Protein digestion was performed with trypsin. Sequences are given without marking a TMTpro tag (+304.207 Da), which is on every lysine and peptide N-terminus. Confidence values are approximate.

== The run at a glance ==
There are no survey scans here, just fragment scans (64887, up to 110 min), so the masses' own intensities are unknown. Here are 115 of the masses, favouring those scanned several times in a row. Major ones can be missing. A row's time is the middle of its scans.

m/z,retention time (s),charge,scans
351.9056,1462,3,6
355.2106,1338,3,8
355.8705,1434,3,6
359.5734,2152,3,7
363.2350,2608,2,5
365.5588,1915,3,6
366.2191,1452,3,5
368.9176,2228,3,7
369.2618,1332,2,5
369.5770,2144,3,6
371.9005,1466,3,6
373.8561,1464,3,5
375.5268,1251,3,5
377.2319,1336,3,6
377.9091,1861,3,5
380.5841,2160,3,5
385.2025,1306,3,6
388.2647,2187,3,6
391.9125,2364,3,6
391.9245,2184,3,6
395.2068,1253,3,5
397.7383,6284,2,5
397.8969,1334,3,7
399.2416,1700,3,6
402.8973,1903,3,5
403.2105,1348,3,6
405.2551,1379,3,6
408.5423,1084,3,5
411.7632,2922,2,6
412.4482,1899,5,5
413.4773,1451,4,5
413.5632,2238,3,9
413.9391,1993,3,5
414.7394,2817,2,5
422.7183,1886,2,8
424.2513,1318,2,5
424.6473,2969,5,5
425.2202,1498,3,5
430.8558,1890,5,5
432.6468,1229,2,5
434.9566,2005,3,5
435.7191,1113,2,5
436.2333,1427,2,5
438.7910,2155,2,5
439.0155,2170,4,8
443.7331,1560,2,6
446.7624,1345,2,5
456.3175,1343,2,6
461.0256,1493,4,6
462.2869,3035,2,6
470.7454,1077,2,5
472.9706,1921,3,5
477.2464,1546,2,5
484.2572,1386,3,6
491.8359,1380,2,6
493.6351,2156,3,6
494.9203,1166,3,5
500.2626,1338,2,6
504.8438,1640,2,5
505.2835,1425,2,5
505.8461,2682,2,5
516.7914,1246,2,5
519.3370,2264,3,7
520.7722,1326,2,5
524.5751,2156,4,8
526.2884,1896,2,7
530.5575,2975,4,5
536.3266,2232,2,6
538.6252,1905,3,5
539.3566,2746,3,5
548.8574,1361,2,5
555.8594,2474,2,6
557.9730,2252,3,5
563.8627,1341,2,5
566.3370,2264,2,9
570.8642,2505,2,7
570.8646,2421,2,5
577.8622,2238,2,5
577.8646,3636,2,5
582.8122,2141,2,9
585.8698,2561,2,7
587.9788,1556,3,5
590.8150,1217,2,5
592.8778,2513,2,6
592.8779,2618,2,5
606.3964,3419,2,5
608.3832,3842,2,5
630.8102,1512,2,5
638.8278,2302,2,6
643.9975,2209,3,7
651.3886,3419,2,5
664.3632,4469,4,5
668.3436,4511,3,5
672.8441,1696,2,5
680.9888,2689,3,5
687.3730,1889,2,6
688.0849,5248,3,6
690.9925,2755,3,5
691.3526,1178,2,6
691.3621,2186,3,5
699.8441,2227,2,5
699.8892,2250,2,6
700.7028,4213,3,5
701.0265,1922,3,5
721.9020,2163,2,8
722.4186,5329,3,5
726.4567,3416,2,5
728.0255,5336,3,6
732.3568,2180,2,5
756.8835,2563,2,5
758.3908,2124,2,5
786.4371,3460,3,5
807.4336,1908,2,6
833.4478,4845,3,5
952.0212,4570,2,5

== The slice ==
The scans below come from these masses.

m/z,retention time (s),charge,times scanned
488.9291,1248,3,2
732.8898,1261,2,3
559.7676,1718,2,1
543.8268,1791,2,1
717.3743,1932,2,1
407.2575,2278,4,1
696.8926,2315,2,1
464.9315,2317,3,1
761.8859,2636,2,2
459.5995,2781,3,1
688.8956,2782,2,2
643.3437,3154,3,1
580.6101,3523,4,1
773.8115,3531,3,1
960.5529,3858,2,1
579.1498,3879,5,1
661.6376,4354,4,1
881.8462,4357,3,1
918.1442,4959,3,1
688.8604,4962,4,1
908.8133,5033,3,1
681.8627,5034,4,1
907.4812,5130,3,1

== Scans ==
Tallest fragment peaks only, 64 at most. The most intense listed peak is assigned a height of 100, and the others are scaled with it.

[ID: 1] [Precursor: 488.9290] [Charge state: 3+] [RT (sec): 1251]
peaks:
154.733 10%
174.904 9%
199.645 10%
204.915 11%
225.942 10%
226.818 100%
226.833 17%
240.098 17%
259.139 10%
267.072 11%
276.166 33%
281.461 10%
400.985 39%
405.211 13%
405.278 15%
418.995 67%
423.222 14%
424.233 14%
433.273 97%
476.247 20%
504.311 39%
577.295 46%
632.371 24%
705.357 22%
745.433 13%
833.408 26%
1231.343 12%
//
Fragment ions:
y2 +TR: 276.166
y3 +E: 405.211
y4 +A: 476.247
y5 +T: 577.295
y6 +Q: 705.357
y7 +Q: 833.408
b1 +Q: 433.273
b2 +A: 504.311
b3 +Q: 632.371
y2-NH3: 259.139
a1: 405.278
Proposed peptide: QAQQQTAETR (0.99)

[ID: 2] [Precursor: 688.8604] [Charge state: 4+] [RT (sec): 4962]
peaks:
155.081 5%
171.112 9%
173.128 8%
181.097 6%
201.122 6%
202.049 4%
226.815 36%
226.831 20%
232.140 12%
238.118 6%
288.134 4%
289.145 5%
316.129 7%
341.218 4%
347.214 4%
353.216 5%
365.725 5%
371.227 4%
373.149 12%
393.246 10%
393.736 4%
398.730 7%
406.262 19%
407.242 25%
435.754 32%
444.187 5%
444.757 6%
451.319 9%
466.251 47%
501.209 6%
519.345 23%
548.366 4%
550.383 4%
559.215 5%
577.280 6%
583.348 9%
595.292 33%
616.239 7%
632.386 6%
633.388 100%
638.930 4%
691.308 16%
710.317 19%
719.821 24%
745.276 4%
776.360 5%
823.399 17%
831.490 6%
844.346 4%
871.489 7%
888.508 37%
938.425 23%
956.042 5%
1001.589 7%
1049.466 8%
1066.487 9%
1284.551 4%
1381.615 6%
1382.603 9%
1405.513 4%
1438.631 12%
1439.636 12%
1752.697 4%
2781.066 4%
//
Fragment ions:
y2 +GR: 232.140
y4 +PH: 466.251
y5 +E: 595.292
y6 +D: 710.317
y7 +L: 823.399
y8 +D: 938.425
y9 +Q: 1066.487
y10 +W[+31.9898]: 1284.551
y11 +P: 1381.615
y11++: 691.308
y12 +G: 1438.631
y12++: 719.821
y13++ +I: 776.360
b1 +T: 406.262
b2 +I: 519.345
b3 +N: 633.388
b5 +PT: 831.490
b6 +G: 888.508
b7 +I: 1001.589
y5-H2O: 577.280
y5-H2O++: 289.145
y9-NH3: 1049.466
b6-NH3: 871.489
int(GP): 155.081
int(GI): 171.112
int(IS-CO): 173.128
int(IS): 201.122
int(PW[+31.9898]-CO): 288.134
int(PW[+31.9898]): 316.129
int(GIIS): 371.227
int(GPW[+31.9898]): 373.149
int(PW[+31.9898]Q): 444.187
int(GPW[+31.9898]Q): 501.209
int(PW[+31.9898]QD): 559.215
y12 isotope: 1439.636
Proposed peptide: TINPTGIISIGPW[+31.9898]QDLDEPHGR (0.90)

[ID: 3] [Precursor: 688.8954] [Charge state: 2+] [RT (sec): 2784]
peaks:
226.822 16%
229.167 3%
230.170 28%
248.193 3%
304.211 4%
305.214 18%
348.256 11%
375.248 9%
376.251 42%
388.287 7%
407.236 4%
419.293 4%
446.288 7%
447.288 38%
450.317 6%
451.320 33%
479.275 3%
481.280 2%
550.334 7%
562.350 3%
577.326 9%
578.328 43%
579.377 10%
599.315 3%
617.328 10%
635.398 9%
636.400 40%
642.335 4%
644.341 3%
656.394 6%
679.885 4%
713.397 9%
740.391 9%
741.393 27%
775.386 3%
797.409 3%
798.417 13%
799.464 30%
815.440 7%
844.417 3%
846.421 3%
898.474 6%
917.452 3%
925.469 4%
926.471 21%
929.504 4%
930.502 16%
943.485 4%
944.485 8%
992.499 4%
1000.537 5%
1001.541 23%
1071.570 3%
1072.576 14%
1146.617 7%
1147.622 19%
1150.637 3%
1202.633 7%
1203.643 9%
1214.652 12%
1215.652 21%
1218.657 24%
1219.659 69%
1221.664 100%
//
Fragment ions:
y1 +K: 451.320
y2 +Q: 579.377
y3 +G: 636.400
y4 +Y: 799.464
y5 +M: 930.502
y6 +A: 1001.541
b1 +A: 376.251
b2 +A: 447.288
b3 +M: 578.328
b4 +Y: 741.393
b5 +G: 798.417
b6 +Q: 926.471
y2-NH3: 562.350
a1: 348.256
a2: 419.293
a3: 550.334
a4: 713.397
a6: 898.474
parent-H2O++: 679.885
tag ion: 305.214
Proposed peptide: AAMYGQK (0.99)

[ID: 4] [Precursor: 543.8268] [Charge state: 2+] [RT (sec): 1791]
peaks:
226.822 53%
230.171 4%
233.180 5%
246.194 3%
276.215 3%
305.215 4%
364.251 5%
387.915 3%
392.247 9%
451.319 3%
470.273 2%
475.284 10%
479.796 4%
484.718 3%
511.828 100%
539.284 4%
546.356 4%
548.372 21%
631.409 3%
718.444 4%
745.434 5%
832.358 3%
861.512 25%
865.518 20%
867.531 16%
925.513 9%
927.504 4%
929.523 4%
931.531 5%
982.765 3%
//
Fragment ions: nothing assigned
Proposed peptide: unassigned

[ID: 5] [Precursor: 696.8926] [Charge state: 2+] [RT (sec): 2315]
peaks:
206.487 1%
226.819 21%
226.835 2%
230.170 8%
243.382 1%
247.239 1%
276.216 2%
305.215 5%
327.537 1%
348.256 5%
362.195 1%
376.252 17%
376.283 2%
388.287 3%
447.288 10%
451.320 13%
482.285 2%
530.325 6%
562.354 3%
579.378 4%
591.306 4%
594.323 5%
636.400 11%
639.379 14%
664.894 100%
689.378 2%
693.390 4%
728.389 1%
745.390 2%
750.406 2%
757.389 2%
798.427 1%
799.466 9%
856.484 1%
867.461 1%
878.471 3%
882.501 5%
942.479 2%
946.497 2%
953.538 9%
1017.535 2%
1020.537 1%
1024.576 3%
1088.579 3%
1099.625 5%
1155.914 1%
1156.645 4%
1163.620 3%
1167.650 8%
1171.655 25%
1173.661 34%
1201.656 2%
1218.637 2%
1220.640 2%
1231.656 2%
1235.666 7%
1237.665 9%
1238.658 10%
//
Against scan 3, the neutral mass is about 15.99 Da heavier. Recurring here: that scan's b1, b2, y1, y2, y3 and y4. Moved by the same mass: that scan's b3 to 594.323, b4 to 757.389, y5 to 946.497, y6 to 1017.535.
Fragment ions:
y1 +K: 451.320
y2 +Q: 579.378
y3 +G: 636.400
y4 +Y: 799.466
y5 +M[+15.9949]: 946.497
y6 +A: 1017.535
b1 +A: 376.252
b2 +A: 447.288
b3 +M[+15.9949]: 594.323
b4 +Y: 757.389
y2-NH3: 562.354
y5-CH4SO: 882.501
y6-CH4SO: 953.538
b3-CH4SO: 530.325
b4-CH4SO: 693.390
b5-CH4SO: 750.406
b6-CH4SO: 878.471
a1: 348.256
parent-CH4SO++: 664.894
tag ion: 305.215
Proposed peptide: AAM[+15.9949]YGQK (0.99)

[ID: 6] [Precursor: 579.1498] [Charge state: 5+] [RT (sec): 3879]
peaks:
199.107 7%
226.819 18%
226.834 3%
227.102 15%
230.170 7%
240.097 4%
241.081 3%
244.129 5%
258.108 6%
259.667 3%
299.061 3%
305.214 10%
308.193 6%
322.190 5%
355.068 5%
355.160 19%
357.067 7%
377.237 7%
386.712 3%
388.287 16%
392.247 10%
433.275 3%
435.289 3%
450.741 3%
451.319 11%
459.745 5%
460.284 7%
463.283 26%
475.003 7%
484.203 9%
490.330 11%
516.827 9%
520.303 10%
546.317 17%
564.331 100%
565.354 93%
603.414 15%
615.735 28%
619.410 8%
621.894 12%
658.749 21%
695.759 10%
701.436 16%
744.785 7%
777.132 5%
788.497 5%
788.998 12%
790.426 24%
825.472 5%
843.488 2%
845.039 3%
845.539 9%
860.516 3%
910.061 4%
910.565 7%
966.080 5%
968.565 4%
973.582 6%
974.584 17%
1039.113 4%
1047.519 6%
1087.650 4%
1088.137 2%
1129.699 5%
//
Fragment ions:
y1 +K: 451.319
y3 +PA: 619.410
y6++ +GSR: 460.284
y7++ +L: 516.827
y8 +P: 1129.699
y8++: 565.354
y8+++: 377.237
y9++ +L: 621.894
y12+++ +LGK: 615.735
y13+++ +E: 658.749
y14+++ +Q: 701.436
b1 +S: 392.247
b2 +A: 463.283
b3 +T: 564.331
b5 +PE: 790.426
b7 +QE: 1047.519
b10++ +LGK: 825.472
b3-H2O: 546.317
a2: 435.289
int(TP): 199.107
int(PE): 227.102
int(EQ-H2O): 240.097
int(EQ): 258.108
int(PEQ): 355.160
int(PEQE): 484.203
int(GK): 490.330
int(LGK): 603.414
tag ion: 305.214
Proposed peptide: SATPEQELGKLPLGSRPAK (0.99)

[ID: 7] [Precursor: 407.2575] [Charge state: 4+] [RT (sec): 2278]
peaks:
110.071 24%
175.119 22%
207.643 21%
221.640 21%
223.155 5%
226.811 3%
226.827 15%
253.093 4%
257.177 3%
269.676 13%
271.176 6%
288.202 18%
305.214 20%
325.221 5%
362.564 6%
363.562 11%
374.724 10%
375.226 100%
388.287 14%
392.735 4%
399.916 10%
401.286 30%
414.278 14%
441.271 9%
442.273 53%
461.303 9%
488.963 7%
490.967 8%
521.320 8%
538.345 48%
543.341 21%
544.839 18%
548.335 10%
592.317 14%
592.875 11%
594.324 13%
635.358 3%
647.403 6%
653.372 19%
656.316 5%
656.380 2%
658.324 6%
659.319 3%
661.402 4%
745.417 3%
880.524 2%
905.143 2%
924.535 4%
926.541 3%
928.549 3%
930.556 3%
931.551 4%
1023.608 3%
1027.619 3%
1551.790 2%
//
Fragment ions:
y1 +R: 175.119
y2 +L: 288.202
y3 +I: 401.286
y4 +H: 538.345
y4++: 269.676
y5 +D: 653.372
y6++ +K: 543.341
y6+++: 362.564
y7++ +V: 592.875
b1 +H: 442.273
b1++: 221.640
b2++ +V: 271.176
b3+++ +K: 325.221
b4++ +D: 544.839
b4+++: 363.562
y4-NH3: 521.320
y5-H2O: 635.358
b6-NH3++: 661.402
a1: 414.278
int(DH): 253.093
int(KD): 548.335
int(VKD): 647.403
Imm-H: 110.071
tag ion: 305.214
Proposed peptide: HVKDHILR (0.99)

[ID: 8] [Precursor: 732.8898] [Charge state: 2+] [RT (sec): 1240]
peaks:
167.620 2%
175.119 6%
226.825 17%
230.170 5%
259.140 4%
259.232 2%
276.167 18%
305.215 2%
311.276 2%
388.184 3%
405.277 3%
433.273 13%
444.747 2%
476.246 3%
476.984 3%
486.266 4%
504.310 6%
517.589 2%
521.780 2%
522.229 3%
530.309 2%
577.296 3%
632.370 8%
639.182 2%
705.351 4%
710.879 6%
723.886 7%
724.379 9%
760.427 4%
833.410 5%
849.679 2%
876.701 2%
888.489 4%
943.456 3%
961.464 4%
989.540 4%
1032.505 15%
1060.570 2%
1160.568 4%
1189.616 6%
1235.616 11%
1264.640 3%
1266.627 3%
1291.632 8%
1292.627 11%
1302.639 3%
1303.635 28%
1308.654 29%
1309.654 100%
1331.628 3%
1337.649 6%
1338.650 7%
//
Same neutral mass as scan 1, in a different charge state and at about the same time. The peaks in common include scan 1's b1, b2, b3, y2, y4, y5, y6 and y7.
Fragment ions:
y1 +R: 175.119
y2 +T: 276.167
y4 +AE: 476.246
y5 +T: 577.296
y6 +Q: 705.351
y7 +Q: 833.410
y8 +Q: 961.464
y9 +A: 1032.505
b1 +Q: 433.273
b2 +A: 504.310
b3 +Q: 632.370
b4 +Q: 760.427
b5 +Q: 888.489
b6 +T: 989.540
b7 +A: 1060.570
b8 +E: 1189.616
y2-NH3: 259.140
y3-NH3: 388.184
y8-H2O: 943.456
a1: 405.277
parent-H2O++: 723.886
parent-NH3++: 724.379
tag ion: 305.215
Proposed peptide: QAQQQTAETR (0.99)

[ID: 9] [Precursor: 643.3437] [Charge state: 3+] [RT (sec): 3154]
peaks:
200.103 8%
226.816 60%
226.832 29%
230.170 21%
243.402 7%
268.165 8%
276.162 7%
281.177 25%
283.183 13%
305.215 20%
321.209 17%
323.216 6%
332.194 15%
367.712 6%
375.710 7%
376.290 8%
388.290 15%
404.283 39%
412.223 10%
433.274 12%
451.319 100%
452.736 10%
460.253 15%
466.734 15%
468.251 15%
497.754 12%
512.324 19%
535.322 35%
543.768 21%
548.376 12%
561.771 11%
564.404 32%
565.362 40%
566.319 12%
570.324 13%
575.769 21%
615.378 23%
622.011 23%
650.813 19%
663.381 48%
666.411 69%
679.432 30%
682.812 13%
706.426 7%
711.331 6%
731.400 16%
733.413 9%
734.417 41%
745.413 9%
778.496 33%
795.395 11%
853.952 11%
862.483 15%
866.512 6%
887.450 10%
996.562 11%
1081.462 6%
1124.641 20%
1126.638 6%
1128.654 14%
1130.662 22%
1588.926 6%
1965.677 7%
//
Fragment ions:
y1 +K: 451.319
y2 +I: 564.404
y3 +D: 679.432
y4 +V: 778.496
y5 +W[+31.9898]: 996.562
b2 +GA: 433.274
b5 +M[+15.9949]TN: 795.395
b6++ +H: 466.734
b7++ +W[+31.9898]: 575.769
b9++ +VD: 682.812
b5-CH4SO: 731.400
parent-CH4SO+++: 622.011
tag ion: 305.215
Proposed peptide: GAM[+15.9949]TNHW[+31.9898]VDIK (0.90)

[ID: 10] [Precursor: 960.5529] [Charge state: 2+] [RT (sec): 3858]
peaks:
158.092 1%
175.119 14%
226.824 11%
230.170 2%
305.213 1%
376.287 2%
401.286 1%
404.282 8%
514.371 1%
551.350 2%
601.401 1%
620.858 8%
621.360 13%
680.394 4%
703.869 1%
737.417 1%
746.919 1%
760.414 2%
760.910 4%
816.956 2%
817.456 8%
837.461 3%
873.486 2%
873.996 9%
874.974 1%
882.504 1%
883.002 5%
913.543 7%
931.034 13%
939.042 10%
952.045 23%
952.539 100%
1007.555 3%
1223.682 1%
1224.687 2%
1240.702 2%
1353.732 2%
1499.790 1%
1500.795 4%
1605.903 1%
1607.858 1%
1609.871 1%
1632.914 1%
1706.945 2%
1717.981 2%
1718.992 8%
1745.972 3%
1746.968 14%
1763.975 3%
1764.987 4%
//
Fragment ions:
y1 +R: 175.119
y3 +LL: 401.286
y4 +I: 514.371
y5 +S: 601.401
y8 +PTN: 913.543
y11 +GNR: 1240.702
y11++: 620.858
b1 +V: 404.282
b2 +F: 551.350
b3 +E: 680.394
b4 +G: 737.417
b6 +NR: 1007.555
b10++: 703.869
b11++ +I: 760.414
b12 +L: 1632.914
b12++: 816.956
b13 +L: 1745.972
b13++: 873.486
y1-NH3: 158.092
y11-NH3: 1223.682
y13-NH3: 1499.790
a1: 376.287
a13: 1717.981
parent-NH3++: 952.045
tag ion: 305.213
Proposed peptide: VFEGNRPTNSILLR (0.99)

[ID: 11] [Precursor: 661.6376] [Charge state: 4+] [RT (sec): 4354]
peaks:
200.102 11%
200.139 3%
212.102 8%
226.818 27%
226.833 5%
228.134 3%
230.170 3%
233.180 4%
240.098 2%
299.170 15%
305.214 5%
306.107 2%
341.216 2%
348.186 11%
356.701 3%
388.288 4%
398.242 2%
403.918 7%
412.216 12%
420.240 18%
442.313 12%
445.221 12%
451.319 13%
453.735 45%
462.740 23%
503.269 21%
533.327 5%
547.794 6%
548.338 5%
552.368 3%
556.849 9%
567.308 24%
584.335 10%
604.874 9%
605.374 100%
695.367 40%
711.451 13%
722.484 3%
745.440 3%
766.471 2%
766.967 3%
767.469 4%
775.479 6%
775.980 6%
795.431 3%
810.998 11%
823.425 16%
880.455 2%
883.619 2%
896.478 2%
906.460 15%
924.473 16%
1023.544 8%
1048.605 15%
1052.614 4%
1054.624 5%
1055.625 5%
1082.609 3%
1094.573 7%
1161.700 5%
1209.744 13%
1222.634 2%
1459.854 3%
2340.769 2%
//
Fragment ions:
y1 +K: 451.319
y2 +K: 883.619
y2++: 442.313
y4++ +ND: 556.849
y5 +P: 1209.744
y5++: 605.374
y5+++: 403.918
y7++ +VL: 711.451
y8++ +Q: 775.479
y9++ +A: 810.998
b1 +D: 420.240
b2 +F: 567.308
b3 +Q: 695.367
b4 +Q: 823.425
b5 +T: 924.473
b6 +V: 1023.544
b7 +A: 1094.573
b8 +Q: 1222.634
y4-NH3++: 548.338
y8-H2O++: 766.471
y8-NH3++: 766.967
b5-H2O: 906.460
a4: 795.431
a5: 896.478
int(AQ): 200.102
int(QV-CO): 200.139
int(PN): 212.102
int(QV): 228.134
int(VAQ): 299.170
int(QVL): 341.216
tag ion: 305.214
y8-NH3++ isotope: 767.469
y8++ isotope: 775.980
Proposed peptide: DFQQTVAQVLPNDKK (0.99)

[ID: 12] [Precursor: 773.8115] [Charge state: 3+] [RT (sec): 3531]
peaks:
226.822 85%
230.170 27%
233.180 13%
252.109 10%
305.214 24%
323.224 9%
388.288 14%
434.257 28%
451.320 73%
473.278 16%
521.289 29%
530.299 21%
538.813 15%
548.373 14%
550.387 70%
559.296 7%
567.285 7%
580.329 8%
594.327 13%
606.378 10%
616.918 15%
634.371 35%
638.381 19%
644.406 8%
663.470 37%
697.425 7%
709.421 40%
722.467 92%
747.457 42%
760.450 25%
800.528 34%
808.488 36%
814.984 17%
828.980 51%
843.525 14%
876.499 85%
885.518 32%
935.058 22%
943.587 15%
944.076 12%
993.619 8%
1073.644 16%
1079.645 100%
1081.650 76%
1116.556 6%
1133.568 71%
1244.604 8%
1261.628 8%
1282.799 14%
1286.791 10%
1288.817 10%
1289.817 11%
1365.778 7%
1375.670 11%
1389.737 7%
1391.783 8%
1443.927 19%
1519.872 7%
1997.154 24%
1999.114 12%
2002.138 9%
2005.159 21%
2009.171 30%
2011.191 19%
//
Fragment ions:
y1 +K: 451.320
y2 +V: 550.387
y3 +I: 663.470
y4 +H: 800.528
y5++ +K: 616.918
y7 +PN: 1443.927
y7++: 722.467
y9++ +LE: 843.525
y11++ +SI: 943.587
b1 +E: 434.257
b2 +S: 521.289
b3 +I: 634.371
b4 +L: 747.457
b5 +E: 876.499
b8++ +PNK: 760.450
b9++ +H: 828.980
b10++ +I: 885.518
b11++ +V: 935.058
a3: 606.378
int(PNK): 644.406
int(PNKHIV): 993.619
tag ion: 305.214
Proposed peptide: ESILEPNKHIVK (0.99)

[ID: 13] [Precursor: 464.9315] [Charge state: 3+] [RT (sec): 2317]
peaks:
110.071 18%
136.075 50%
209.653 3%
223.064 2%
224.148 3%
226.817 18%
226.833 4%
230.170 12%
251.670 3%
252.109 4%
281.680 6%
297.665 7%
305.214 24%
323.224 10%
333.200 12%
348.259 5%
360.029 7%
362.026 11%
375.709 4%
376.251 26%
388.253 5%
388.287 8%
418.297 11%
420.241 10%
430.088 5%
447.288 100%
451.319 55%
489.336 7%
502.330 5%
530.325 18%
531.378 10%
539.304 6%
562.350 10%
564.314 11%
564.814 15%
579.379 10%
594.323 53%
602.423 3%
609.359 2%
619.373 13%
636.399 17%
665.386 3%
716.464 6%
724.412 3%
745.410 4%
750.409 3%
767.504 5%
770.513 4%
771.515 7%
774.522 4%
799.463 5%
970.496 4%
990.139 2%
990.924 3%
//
The same neutral mass as scan 5, at another charge and at about the same time. The peaks in common include scan 5's b1, b2, b3, y1, y2, y3 and y4.
Fragment ions:
y1 +K: 451.319
y2 +Q: 579.379
y3 +G: 636.399
y4 +Y: 799.463
b1 +A: 376.251
b2 +A: 447.288
b3 +M[+15.9949]: 594.323
y2-NH3: 562.350
y2-NH3++: 281.680
y3-NH3: 619.373
b3-CH4SO: 530.325
b5-CH4SO: 750.409
a1: 348.259
Imm-Y: 136.075
tag ion: 305.214
Proposed peptide: AAM[+15.9949]YGQK (0.99)

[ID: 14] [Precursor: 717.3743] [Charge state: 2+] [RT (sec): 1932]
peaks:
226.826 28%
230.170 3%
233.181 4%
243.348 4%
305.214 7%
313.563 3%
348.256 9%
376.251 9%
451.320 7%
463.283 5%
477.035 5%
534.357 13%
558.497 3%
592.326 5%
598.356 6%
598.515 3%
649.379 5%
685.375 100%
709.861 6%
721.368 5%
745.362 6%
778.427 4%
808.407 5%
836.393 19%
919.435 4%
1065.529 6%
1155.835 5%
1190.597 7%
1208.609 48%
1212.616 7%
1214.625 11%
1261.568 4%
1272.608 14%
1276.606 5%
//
Fragment ions:
y1 +K: 451.320
y2 +M[+15.9949]: 598.356
b1 +A: 376.251
b2 +S: 463.283
b3 +E: 592.326
b4 +E: 721.368
b5 +D: 836.393
y2-CH4SO: 534.357
y3-CH4SO: 649.379
y4-CH4SO: 778.427
b6-CH4SO: 919.435
a1: 348.256
parent-CH4SO++: 685.375
tag ion: 305.214
Proposed peptide: ASEEDM[+15.9949]K (0.99)

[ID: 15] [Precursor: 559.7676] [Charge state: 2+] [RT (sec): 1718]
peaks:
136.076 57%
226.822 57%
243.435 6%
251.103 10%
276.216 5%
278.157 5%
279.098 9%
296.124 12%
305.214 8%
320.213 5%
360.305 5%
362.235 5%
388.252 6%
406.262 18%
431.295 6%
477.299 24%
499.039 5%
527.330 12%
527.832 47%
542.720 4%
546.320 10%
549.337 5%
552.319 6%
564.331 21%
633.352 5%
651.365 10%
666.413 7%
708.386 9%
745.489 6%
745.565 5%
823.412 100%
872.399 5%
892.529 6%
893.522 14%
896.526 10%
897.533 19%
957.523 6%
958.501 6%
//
Fragment ions:
y2 +YN: 296.124
b1 +T: 406.262
b2 +A: 477.299
b3 +S: 564.331
b4 +S: 651.365
b5 +G: 708.386
b6 +D: 823.412
y2-NH3: 279.098
b3-H2O: 546.320
b4-H2O: 633.352
Imm-Y: 136.076
tag ion: 305.214
Proposed peptide: TASSGDYN (0.99)

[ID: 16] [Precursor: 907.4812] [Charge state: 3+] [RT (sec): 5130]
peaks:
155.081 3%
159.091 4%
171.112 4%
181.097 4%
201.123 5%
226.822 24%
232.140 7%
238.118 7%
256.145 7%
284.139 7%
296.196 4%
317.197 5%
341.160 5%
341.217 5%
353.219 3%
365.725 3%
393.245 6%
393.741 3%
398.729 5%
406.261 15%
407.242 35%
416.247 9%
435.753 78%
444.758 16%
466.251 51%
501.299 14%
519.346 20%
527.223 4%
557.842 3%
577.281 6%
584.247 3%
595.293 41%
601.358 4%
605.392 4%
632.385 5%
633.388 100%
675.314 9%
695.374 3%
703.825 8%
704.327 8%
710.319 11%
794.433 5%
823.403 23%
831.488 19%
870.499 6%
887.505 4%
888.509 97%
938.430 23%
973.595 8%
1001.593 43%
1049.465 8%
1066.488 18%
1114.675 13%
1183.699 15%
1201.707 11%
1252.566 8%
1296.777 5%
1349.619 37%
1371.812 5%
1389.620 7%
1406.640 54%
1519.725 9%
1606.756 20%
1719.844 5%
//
Compared with scan 2, this peptide measures about 31.99 Da lighter. The peaks in common include that scan's b7, y2, y4, y5, y6, y7, y8 and y9. Shifted by that mass, divided by the ion's charge: that scan's y10 to 1252.566, y11 to 1349.619, y11++ to 675.314, y12 to 1406.640, y12++ to 703.825.
Fragment ions:
y2 +GR: 232.140
y4 +PH: 466.251
y5 +E: 595.293
y6 +D: 710.319
y7 +L: 823.403
y8 +D: 938.430
y9 +Q: 1066.488
y10 +W: 1252.566
y11 +P: 1349.619
y11++: 675.314
y12 +G: 1406.640
y12++: 703.825
y13 +I: 1519.725
y14 +S: 1606.756
y15 +I: 1719.844
b1 +T: 406.261
b2 +I: 519.346
b3 +N: 633.388
b5 +PT: 831.488
b6 +G: 888.509
b7 +I: 1001.593
b8 +I: 1114.675
b9 +S: 1201.707
b11 +IG: 1371.812
y5-H2O: 577.281
y9-NH3: 1049.465
y12-NH3: 1389.620
b6-H2O: 870.499
b9-H2O: 1183.699
b10-H2O: 1296.777
a3: 605.392
a7: 973.595
int(GP): 155.081
int(GI): 171.112
int(IS): 201.123
int(PW-CO): 256.145
int(PW): 284.139
int(GPW): 341.160
int(PWQD): 527.223
Imm-W: 159.091
y12++ isotope: 704.327
Proposed peptide: TINPTGIISIGPWQDLDEPHGR (0.99)

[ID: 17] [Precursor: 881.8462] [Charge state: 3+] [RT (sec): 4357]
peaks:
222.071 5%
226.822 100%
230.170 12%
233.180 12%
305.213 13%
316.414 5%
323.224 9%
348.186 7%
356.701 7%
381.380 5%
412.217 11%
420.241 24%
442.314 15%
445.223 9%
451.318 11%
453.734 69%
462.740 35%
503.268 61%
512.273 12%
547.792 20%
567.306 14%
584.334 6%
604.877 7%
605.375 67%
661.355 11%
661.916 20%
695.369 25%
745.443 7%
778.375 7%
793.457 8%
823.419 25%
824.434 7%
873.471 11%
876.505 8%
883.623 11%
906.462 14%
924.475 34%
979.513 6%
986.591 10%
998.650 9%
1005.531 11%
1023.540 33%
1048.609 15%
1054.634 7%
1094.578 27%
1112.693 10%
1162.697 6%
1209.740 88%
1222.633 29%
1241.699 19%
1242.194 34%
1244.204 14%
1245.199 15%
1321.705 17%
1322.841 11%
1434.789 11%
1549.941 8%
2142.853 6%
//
Same neutral mass as scan 11, at another charge and at about the same time. Recurring here: scan 11's b6, b7, b8, y1, y2, y2++, y5 and y5++.
Fragment ions:
y1 +K: 451.318
y2 +K: 883.623
y2++: 442.314
y3 +D: 998.650
y4 +N: 1112.693
y5 +P: 1209.740
y5++: 605.375
y6 +L: 1322.841
y6++: 661.916
y8 +QV: 1549.941
b1 +D: 420.241
b2 +F: 567.306
b3 +Q: 695.369
b4 +Q: 823.419
b5 +T: 924.475
b6 +V: 1023.540
b7 +A: 1094.578
b8 +Q: 1222.633
b9 +V: 1321.705
b10 +L: 1434.789
b5-H2O: 906.462
b6-H2O: 1005.531
tag ion: 305.213
Proposed peptide: DFQQTVAQVLPNDKK (0.99)

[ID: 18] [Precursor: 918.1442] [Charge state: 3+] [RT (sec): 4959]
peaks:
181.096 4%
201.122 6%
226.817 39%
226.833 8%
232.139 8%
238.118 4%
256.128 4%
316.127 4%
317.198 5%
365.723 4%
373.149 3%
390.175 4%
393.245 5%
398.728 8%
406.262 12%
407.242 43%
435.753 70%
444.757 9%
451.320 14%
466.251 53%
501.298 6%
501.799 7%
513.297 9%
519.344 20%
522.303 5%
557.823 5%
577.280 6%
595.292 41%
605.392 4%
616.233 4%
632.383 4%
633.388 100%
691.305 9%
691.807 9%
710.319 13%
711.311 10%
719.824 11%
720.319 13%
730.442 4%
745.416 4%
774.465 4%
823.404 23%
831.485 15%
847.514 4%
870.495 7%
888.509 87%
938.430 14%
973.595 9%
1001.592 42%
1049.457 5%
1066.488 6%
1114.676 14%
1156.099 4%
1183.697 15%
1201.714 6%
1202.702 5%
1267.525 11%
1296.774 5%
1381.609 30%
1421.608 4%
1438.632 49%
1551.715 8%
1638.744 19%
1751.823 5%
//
Same neutral mass as scan 2, at another charge and at about the same time. Shared peaks include scan 2's y6, y7, y8, y9, y11, y11++, y12 and y12++.
Fragment ions:
y2 +GR: 232.139
y4 +PH: 466.251
y5 +E: 595.292
y6 +D: 710.319
y7 +L: 823.404
y8 +D: 938.430
y9 +Q: 1066.488
y11 +PW[+31.9898]: 1381.609
y11++: 691.305
y12 +G: 1438.632
y12++: 719.824
y13 +I: 1551.715
y14 +S: 1638.744
y15 +I: 1751.823
b1 +T: 406.262
b2 +I: 519.344
b3 +N: 633.388
b4 +P: 730.442
b5 +T: 831.485
b6 +G: 888.509
b7 +I: 1001.592
b8 +I: 1114.676
b9 +S: 1201.714
y5-H2O: 577.280
y9-NH3: 1049.457
y10-NH3: 1267.525
y12-NH3: 1421.608
y12-NH3++: 711.311
b6-H2O: 870.495
b9-H2O: 1183.697
b10-H2O: 1296.774
a3: 605.392
a7: 973.595
int(IS): 201.122
int(PTG-H2O): 238.118
int(PTG): 256.128
int(PW[+31.9898]): 316.127
int(GPW[+31.9898]): 373.149
y11++ isotope: 691.807
Proposed peptide: TINPTGIISIGPW[+31.9898]QDLDEPHGR (0.90)

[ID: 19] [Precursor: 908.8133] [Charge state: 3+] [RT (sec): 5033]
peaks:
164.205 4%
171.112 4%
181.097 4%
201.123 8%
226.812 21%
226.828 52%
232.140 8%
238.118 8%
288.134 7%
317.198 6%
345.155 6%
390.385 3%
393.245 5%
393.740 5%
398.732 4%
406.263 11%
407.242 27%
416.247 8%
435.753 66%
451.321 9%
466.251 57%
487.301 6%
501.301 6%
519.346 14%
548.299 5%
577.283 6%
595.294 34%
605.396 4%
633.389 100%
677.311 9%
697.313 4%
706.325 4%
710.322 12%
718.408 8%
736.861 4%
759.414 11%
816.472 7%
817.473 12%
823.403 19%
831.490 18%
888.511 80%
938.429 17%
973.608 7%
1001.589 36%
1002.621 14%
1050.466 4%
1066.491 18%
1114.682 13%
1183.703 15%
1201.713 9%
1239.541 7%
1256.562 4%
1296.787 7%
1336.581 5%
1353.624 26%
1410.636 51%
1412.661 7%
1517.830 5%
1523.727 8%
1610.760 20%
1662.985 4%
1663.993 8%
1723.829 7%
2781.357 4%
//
Against scan 16, this peptide measures about 4.00 Da heavier. Shared peaks include that scan's b9, y2, y4, y5, y6, y7, y8 and y9. Moved by the same mass, divided by the ion's charge: that scan's y10 to 1256.562, y11 to 1353.624, y11++ to 677.311, y12 to 1410.636, y13 to 1523.727.
Fragment ions:
y2 +GR: 232.140
y4 +PH: 466.251
y5 +E: 595.294
y6 +D: 710.322
y7 +L: 823.403
y8 +D: 938.429
y9 +Q: 1066.491
y10 +W[+3.9949]: 1256.562
y11 +P: 1353.624
y11++: 677.311
y12 +G: 1410.636
y13 +I: 1523.727
y14 +S: 1610.760
y15 +I: 1723.829
b1 +T: 406.263
b2 +I: 519.346
b3 +N: 633.389
b5 +PT: 831.490
b6 +G: 888.511
b7 +I: 1001.589
b8 +I: 1114.682
b9 +S: 1201.713
y5-H2O: 577.283
y10-NH3: 1239.541
y11-NH3: 1336.581
y12-NH3++: 697.313
b9-H2O: 1183.703
b10-H2O: 1296.787
a3: 605.396
int(GI): 171.112
int(IS): 201.123
int(PW[+3.9949]): 288.134
int(GPW[+3.9949]): 345.155
Proposed peptide: TINPTGIISIGPW[+3.9949]QDLDEPHGR (0.90)

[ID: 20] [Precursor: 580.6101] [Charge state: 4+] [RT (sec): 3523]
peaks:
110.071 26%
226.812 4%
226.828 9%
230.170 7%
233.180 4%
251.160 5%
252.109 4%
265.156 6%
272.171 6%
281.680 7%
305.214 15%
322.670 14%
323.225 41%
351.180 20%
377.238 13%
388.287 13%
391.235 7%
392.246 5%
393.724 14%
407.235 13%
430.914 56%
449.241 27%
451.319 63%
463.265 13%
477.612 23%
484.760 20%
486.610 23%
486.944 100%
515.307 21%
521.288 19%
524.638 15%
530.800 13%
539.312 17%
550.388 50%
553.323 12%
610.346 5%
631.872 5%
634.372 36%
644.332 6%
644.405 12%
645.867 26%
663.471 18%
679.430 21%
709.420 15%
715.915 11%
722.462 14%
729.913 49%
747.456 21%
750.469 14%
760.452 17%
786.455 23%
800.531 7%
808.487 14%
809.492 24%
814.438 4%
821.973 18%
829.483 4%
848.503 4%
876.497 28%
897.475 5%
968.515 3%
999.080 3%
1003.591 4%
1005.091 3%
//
The same neutral mass as scan 12, at another charge and at about the same time. Shared peaks include scan 12's b4, b5, b8++, y1, y2, y3, y4 and y7++.
Fragment ions:
y1 +K: 451.319
y2 +V: 550.388
y3 +I: 663.471
y4 +H: 800.531
y7++ +PNK: 722.462
b2 +ES: 521.288
b3 +I: 634.372
b4 +L: 747.456
b5 +E: 876.497
b8++ +PNK: 760.452
a5: 848.503
int(PNK): 644.405
Imm-H: 110.071
tag ion: 305.214
Proposed peptide: ESILEPNKHIVK (0.95)

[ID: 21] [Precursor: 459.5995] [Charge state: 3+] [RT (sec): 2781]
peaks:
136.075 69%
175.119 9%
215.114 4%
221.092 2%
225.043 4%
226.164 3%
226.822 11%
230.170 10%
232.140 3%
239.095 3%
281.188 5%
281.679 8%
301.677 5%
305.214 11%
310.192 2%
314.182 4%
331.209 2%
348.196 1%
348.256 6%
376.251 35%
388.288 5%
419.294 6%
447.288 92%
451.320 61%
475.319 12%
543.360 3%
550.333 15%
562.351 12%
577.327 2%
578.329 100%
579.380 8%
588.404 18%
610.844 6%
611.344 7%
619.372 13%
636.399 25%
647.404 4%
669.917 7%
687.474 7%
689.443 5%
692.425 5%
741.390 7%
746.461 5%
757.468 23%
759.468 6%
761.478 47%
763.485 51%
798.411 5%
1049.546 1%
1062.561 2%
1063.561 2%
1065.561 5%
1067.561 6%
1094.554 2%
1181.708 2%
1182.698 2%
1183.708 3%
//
Same neutral mass as scan 3, at another charge and at about the same time. Recurring here: that scan's b1, b2, b3, b4, b5, y1, y2 and y3.
Fragment ions:
y1 +K: 451.320
y1++: 226.164
y2 +Q: 579.380
y3 +G: 636.399
b1 +A: 376.251
b2 +A: 447.288
b3 +M: 578.329
b4 +Y: 741.390
b5 +G: 798.411
y2-NH3: 562.351
y2-NH3++: 281.679
y3-NH3: 619.372
y3-NH3++: 310.192
a1: 348.256
a2: 419.294
a3: 550.333
int(YG): 221.092
Imm-Y: 136.075
tag ion: 305.214
Proposed peptide: AAMYGQK (0.99)

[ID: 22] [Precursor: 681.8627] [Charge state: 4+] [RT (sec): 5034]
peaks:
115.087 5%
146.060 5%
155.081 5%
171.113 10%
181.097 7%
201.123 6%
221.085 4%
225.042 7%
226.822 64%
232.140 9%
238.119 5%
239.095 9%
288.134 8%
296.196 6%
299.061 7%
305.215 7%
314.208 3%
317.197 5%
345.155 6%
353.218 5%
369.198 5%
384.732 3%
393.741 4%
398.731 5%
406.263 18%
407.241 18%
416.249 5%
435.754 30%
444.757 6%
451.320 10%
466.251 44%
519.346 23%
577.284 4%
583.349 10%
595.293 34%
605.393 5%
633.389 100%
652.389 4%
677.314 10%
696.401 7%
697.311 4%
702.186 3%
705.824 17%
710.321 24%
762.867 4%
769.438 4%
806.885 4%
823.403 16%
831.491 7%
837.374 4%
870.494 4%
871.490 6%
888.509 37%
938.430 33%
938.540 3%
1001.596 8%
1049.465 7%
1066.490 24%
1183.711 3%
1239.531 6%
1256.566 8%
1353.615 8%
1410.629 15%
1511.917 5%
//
The same neutral mass as scan 19, in a different charge state and at about the same time. Recurring here: scan 19's y6, y7, y8, y9, y10, y11, y11++ and y12.
Fragment ions:
y2 +GR: 232.140
y3 +H: 369.198
y4 +P: 466.251
y5 +E: 595.293
y6 +D: 710.321
y7 +L: 823.403
y8 +D: 938.430
y9 +Q: 1066.490
y10 +W[+3.9949]: 1256.566
y11 +P: 1353.615
y11++: 677.314
y12 +G: 1410.629
y12++: 705.824
b1 +T: 406.263
b2 +I: 519.346
b3 +N: 633.389
b5 +PT: 831.491
b6 +G: 888.509
b7 +I: 1001.596
y5-H2O: 577.284
y9-NH3: 1049.465
y10-NH3: 1239.531
y12-NH3++: 697.311
b6-H2O: 870.494
b6-NH3: 871.490
a3: 605.393
int(GP): 155.081
int(GI): 171.113
int(IS): 201.123
int(PW[+3.9949]): 288.134
int(IIS-H2O): 296.196
int(IIS): 314.208
int(GPW[+3.9949]): 345.155
tag ion: 305.215
Proposed peptide: TINPTGIISIGPW[+3.9949]QDLDEPHGR (0.90)

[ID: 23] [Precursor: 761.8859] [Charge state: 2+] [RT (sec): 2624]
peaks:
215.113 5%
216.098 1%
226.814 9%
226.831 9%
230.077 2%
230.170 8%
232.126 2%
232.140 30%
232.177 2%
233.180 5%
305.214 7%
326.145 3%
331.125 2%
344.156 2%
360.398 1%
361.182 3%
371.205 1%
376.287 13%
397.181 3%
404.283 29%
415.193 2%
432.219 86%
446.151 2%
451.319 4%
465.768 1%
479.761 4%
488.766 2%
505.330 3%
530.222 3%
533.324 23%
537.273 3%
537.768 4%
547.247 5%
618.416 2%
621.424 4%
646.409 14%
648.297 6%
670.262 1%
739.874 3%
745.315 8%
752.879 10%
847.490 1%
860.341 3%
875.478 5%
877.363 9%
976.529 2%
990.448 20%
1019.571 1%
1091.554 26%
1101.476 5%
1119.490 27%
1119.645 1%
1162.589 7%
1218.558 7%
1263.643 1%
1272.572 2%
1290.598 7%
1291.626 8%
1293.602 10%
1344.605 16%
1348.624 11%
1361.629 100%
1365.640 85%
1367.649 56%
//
Fragment ions:
y2 +GR: 232.140
y3 +E: 361.182
y4 +A: 432.219
y5 +D: 547.247
y6 +T: 648.297
y8 +DN: 877.363
y9 +I: 990.448
y10 +E: 1119.490
b1 +V: 404.283
b2 +E: 533.324
b3 +I: 646.409
b5 +DN: 875.478
b6 +T: 976.529
b7 +D: 1091.554
b8 +A: 1162.589
b9 +E: 1291.626
y2-NH3: 215.113
y3-NH3: 344.156
y4-NH3: 415.193
y5-NH3: 530.222
y7-NH3: 745.315
y8-NH3: 860.341
y10-H2O: 1101.476
a1: 376.287
a2: 505.330
a3: 618.416
a9: 1263.643
parent-H2O++: 752.879
int(NT): 216.098
int(DN): 230.077
int(DNT): 331.125
int(DNTD): 446.151
tag ion: 305.214
Proposed peptide: VEIDNTDAEGR (0.99)

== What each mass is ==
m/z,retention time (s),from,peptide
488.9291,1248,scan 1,QAQQQTAETR
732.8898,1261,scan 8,QAQQQTAETR
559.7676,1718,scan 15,TASSGDYN
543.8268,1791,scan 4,unassigned
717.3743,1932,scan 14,ASEEDM[+15.9949]K
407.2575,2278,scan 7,HVKDHILR
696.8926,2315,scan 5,AAM[+15.9949]YGQK
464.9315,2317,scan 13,AAM[+15.9949]YGQK
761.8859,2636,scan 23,VEIDNTDAEGR
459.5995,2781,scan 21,AAMYGQK
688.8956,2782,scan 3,AAMYGQK
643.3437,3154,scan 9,GAM[+15.9949]TNHW[+31.9898]VDIK
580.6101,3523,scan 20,ESILEPNKHIVK
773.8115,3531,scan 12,ESILEPNKHIVK
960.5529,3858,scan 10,VFEGNRPTNSILLR
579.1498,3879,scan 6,SATPEQELGKLPLGSRPAK
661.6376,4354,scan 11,DFQQTVAQVLPNDKK
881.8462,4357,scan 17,DFQQTVAQVLPNDKK
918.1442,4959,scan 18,TINPTGIISIGPW[+31.9898]QDLDEPHGR
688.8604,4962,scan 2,TINPTGIISIGPW[+31.9898]QDLDEPHGR
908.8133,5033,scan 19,TINPTGIISIGPW[+3.9949]QDLDEPHGR
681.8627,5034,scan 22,TINPTGIISIGPW[+3.9949]QDLDEPHGR
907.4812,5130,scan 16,TINPTGIISIGPWQDLDEPHGR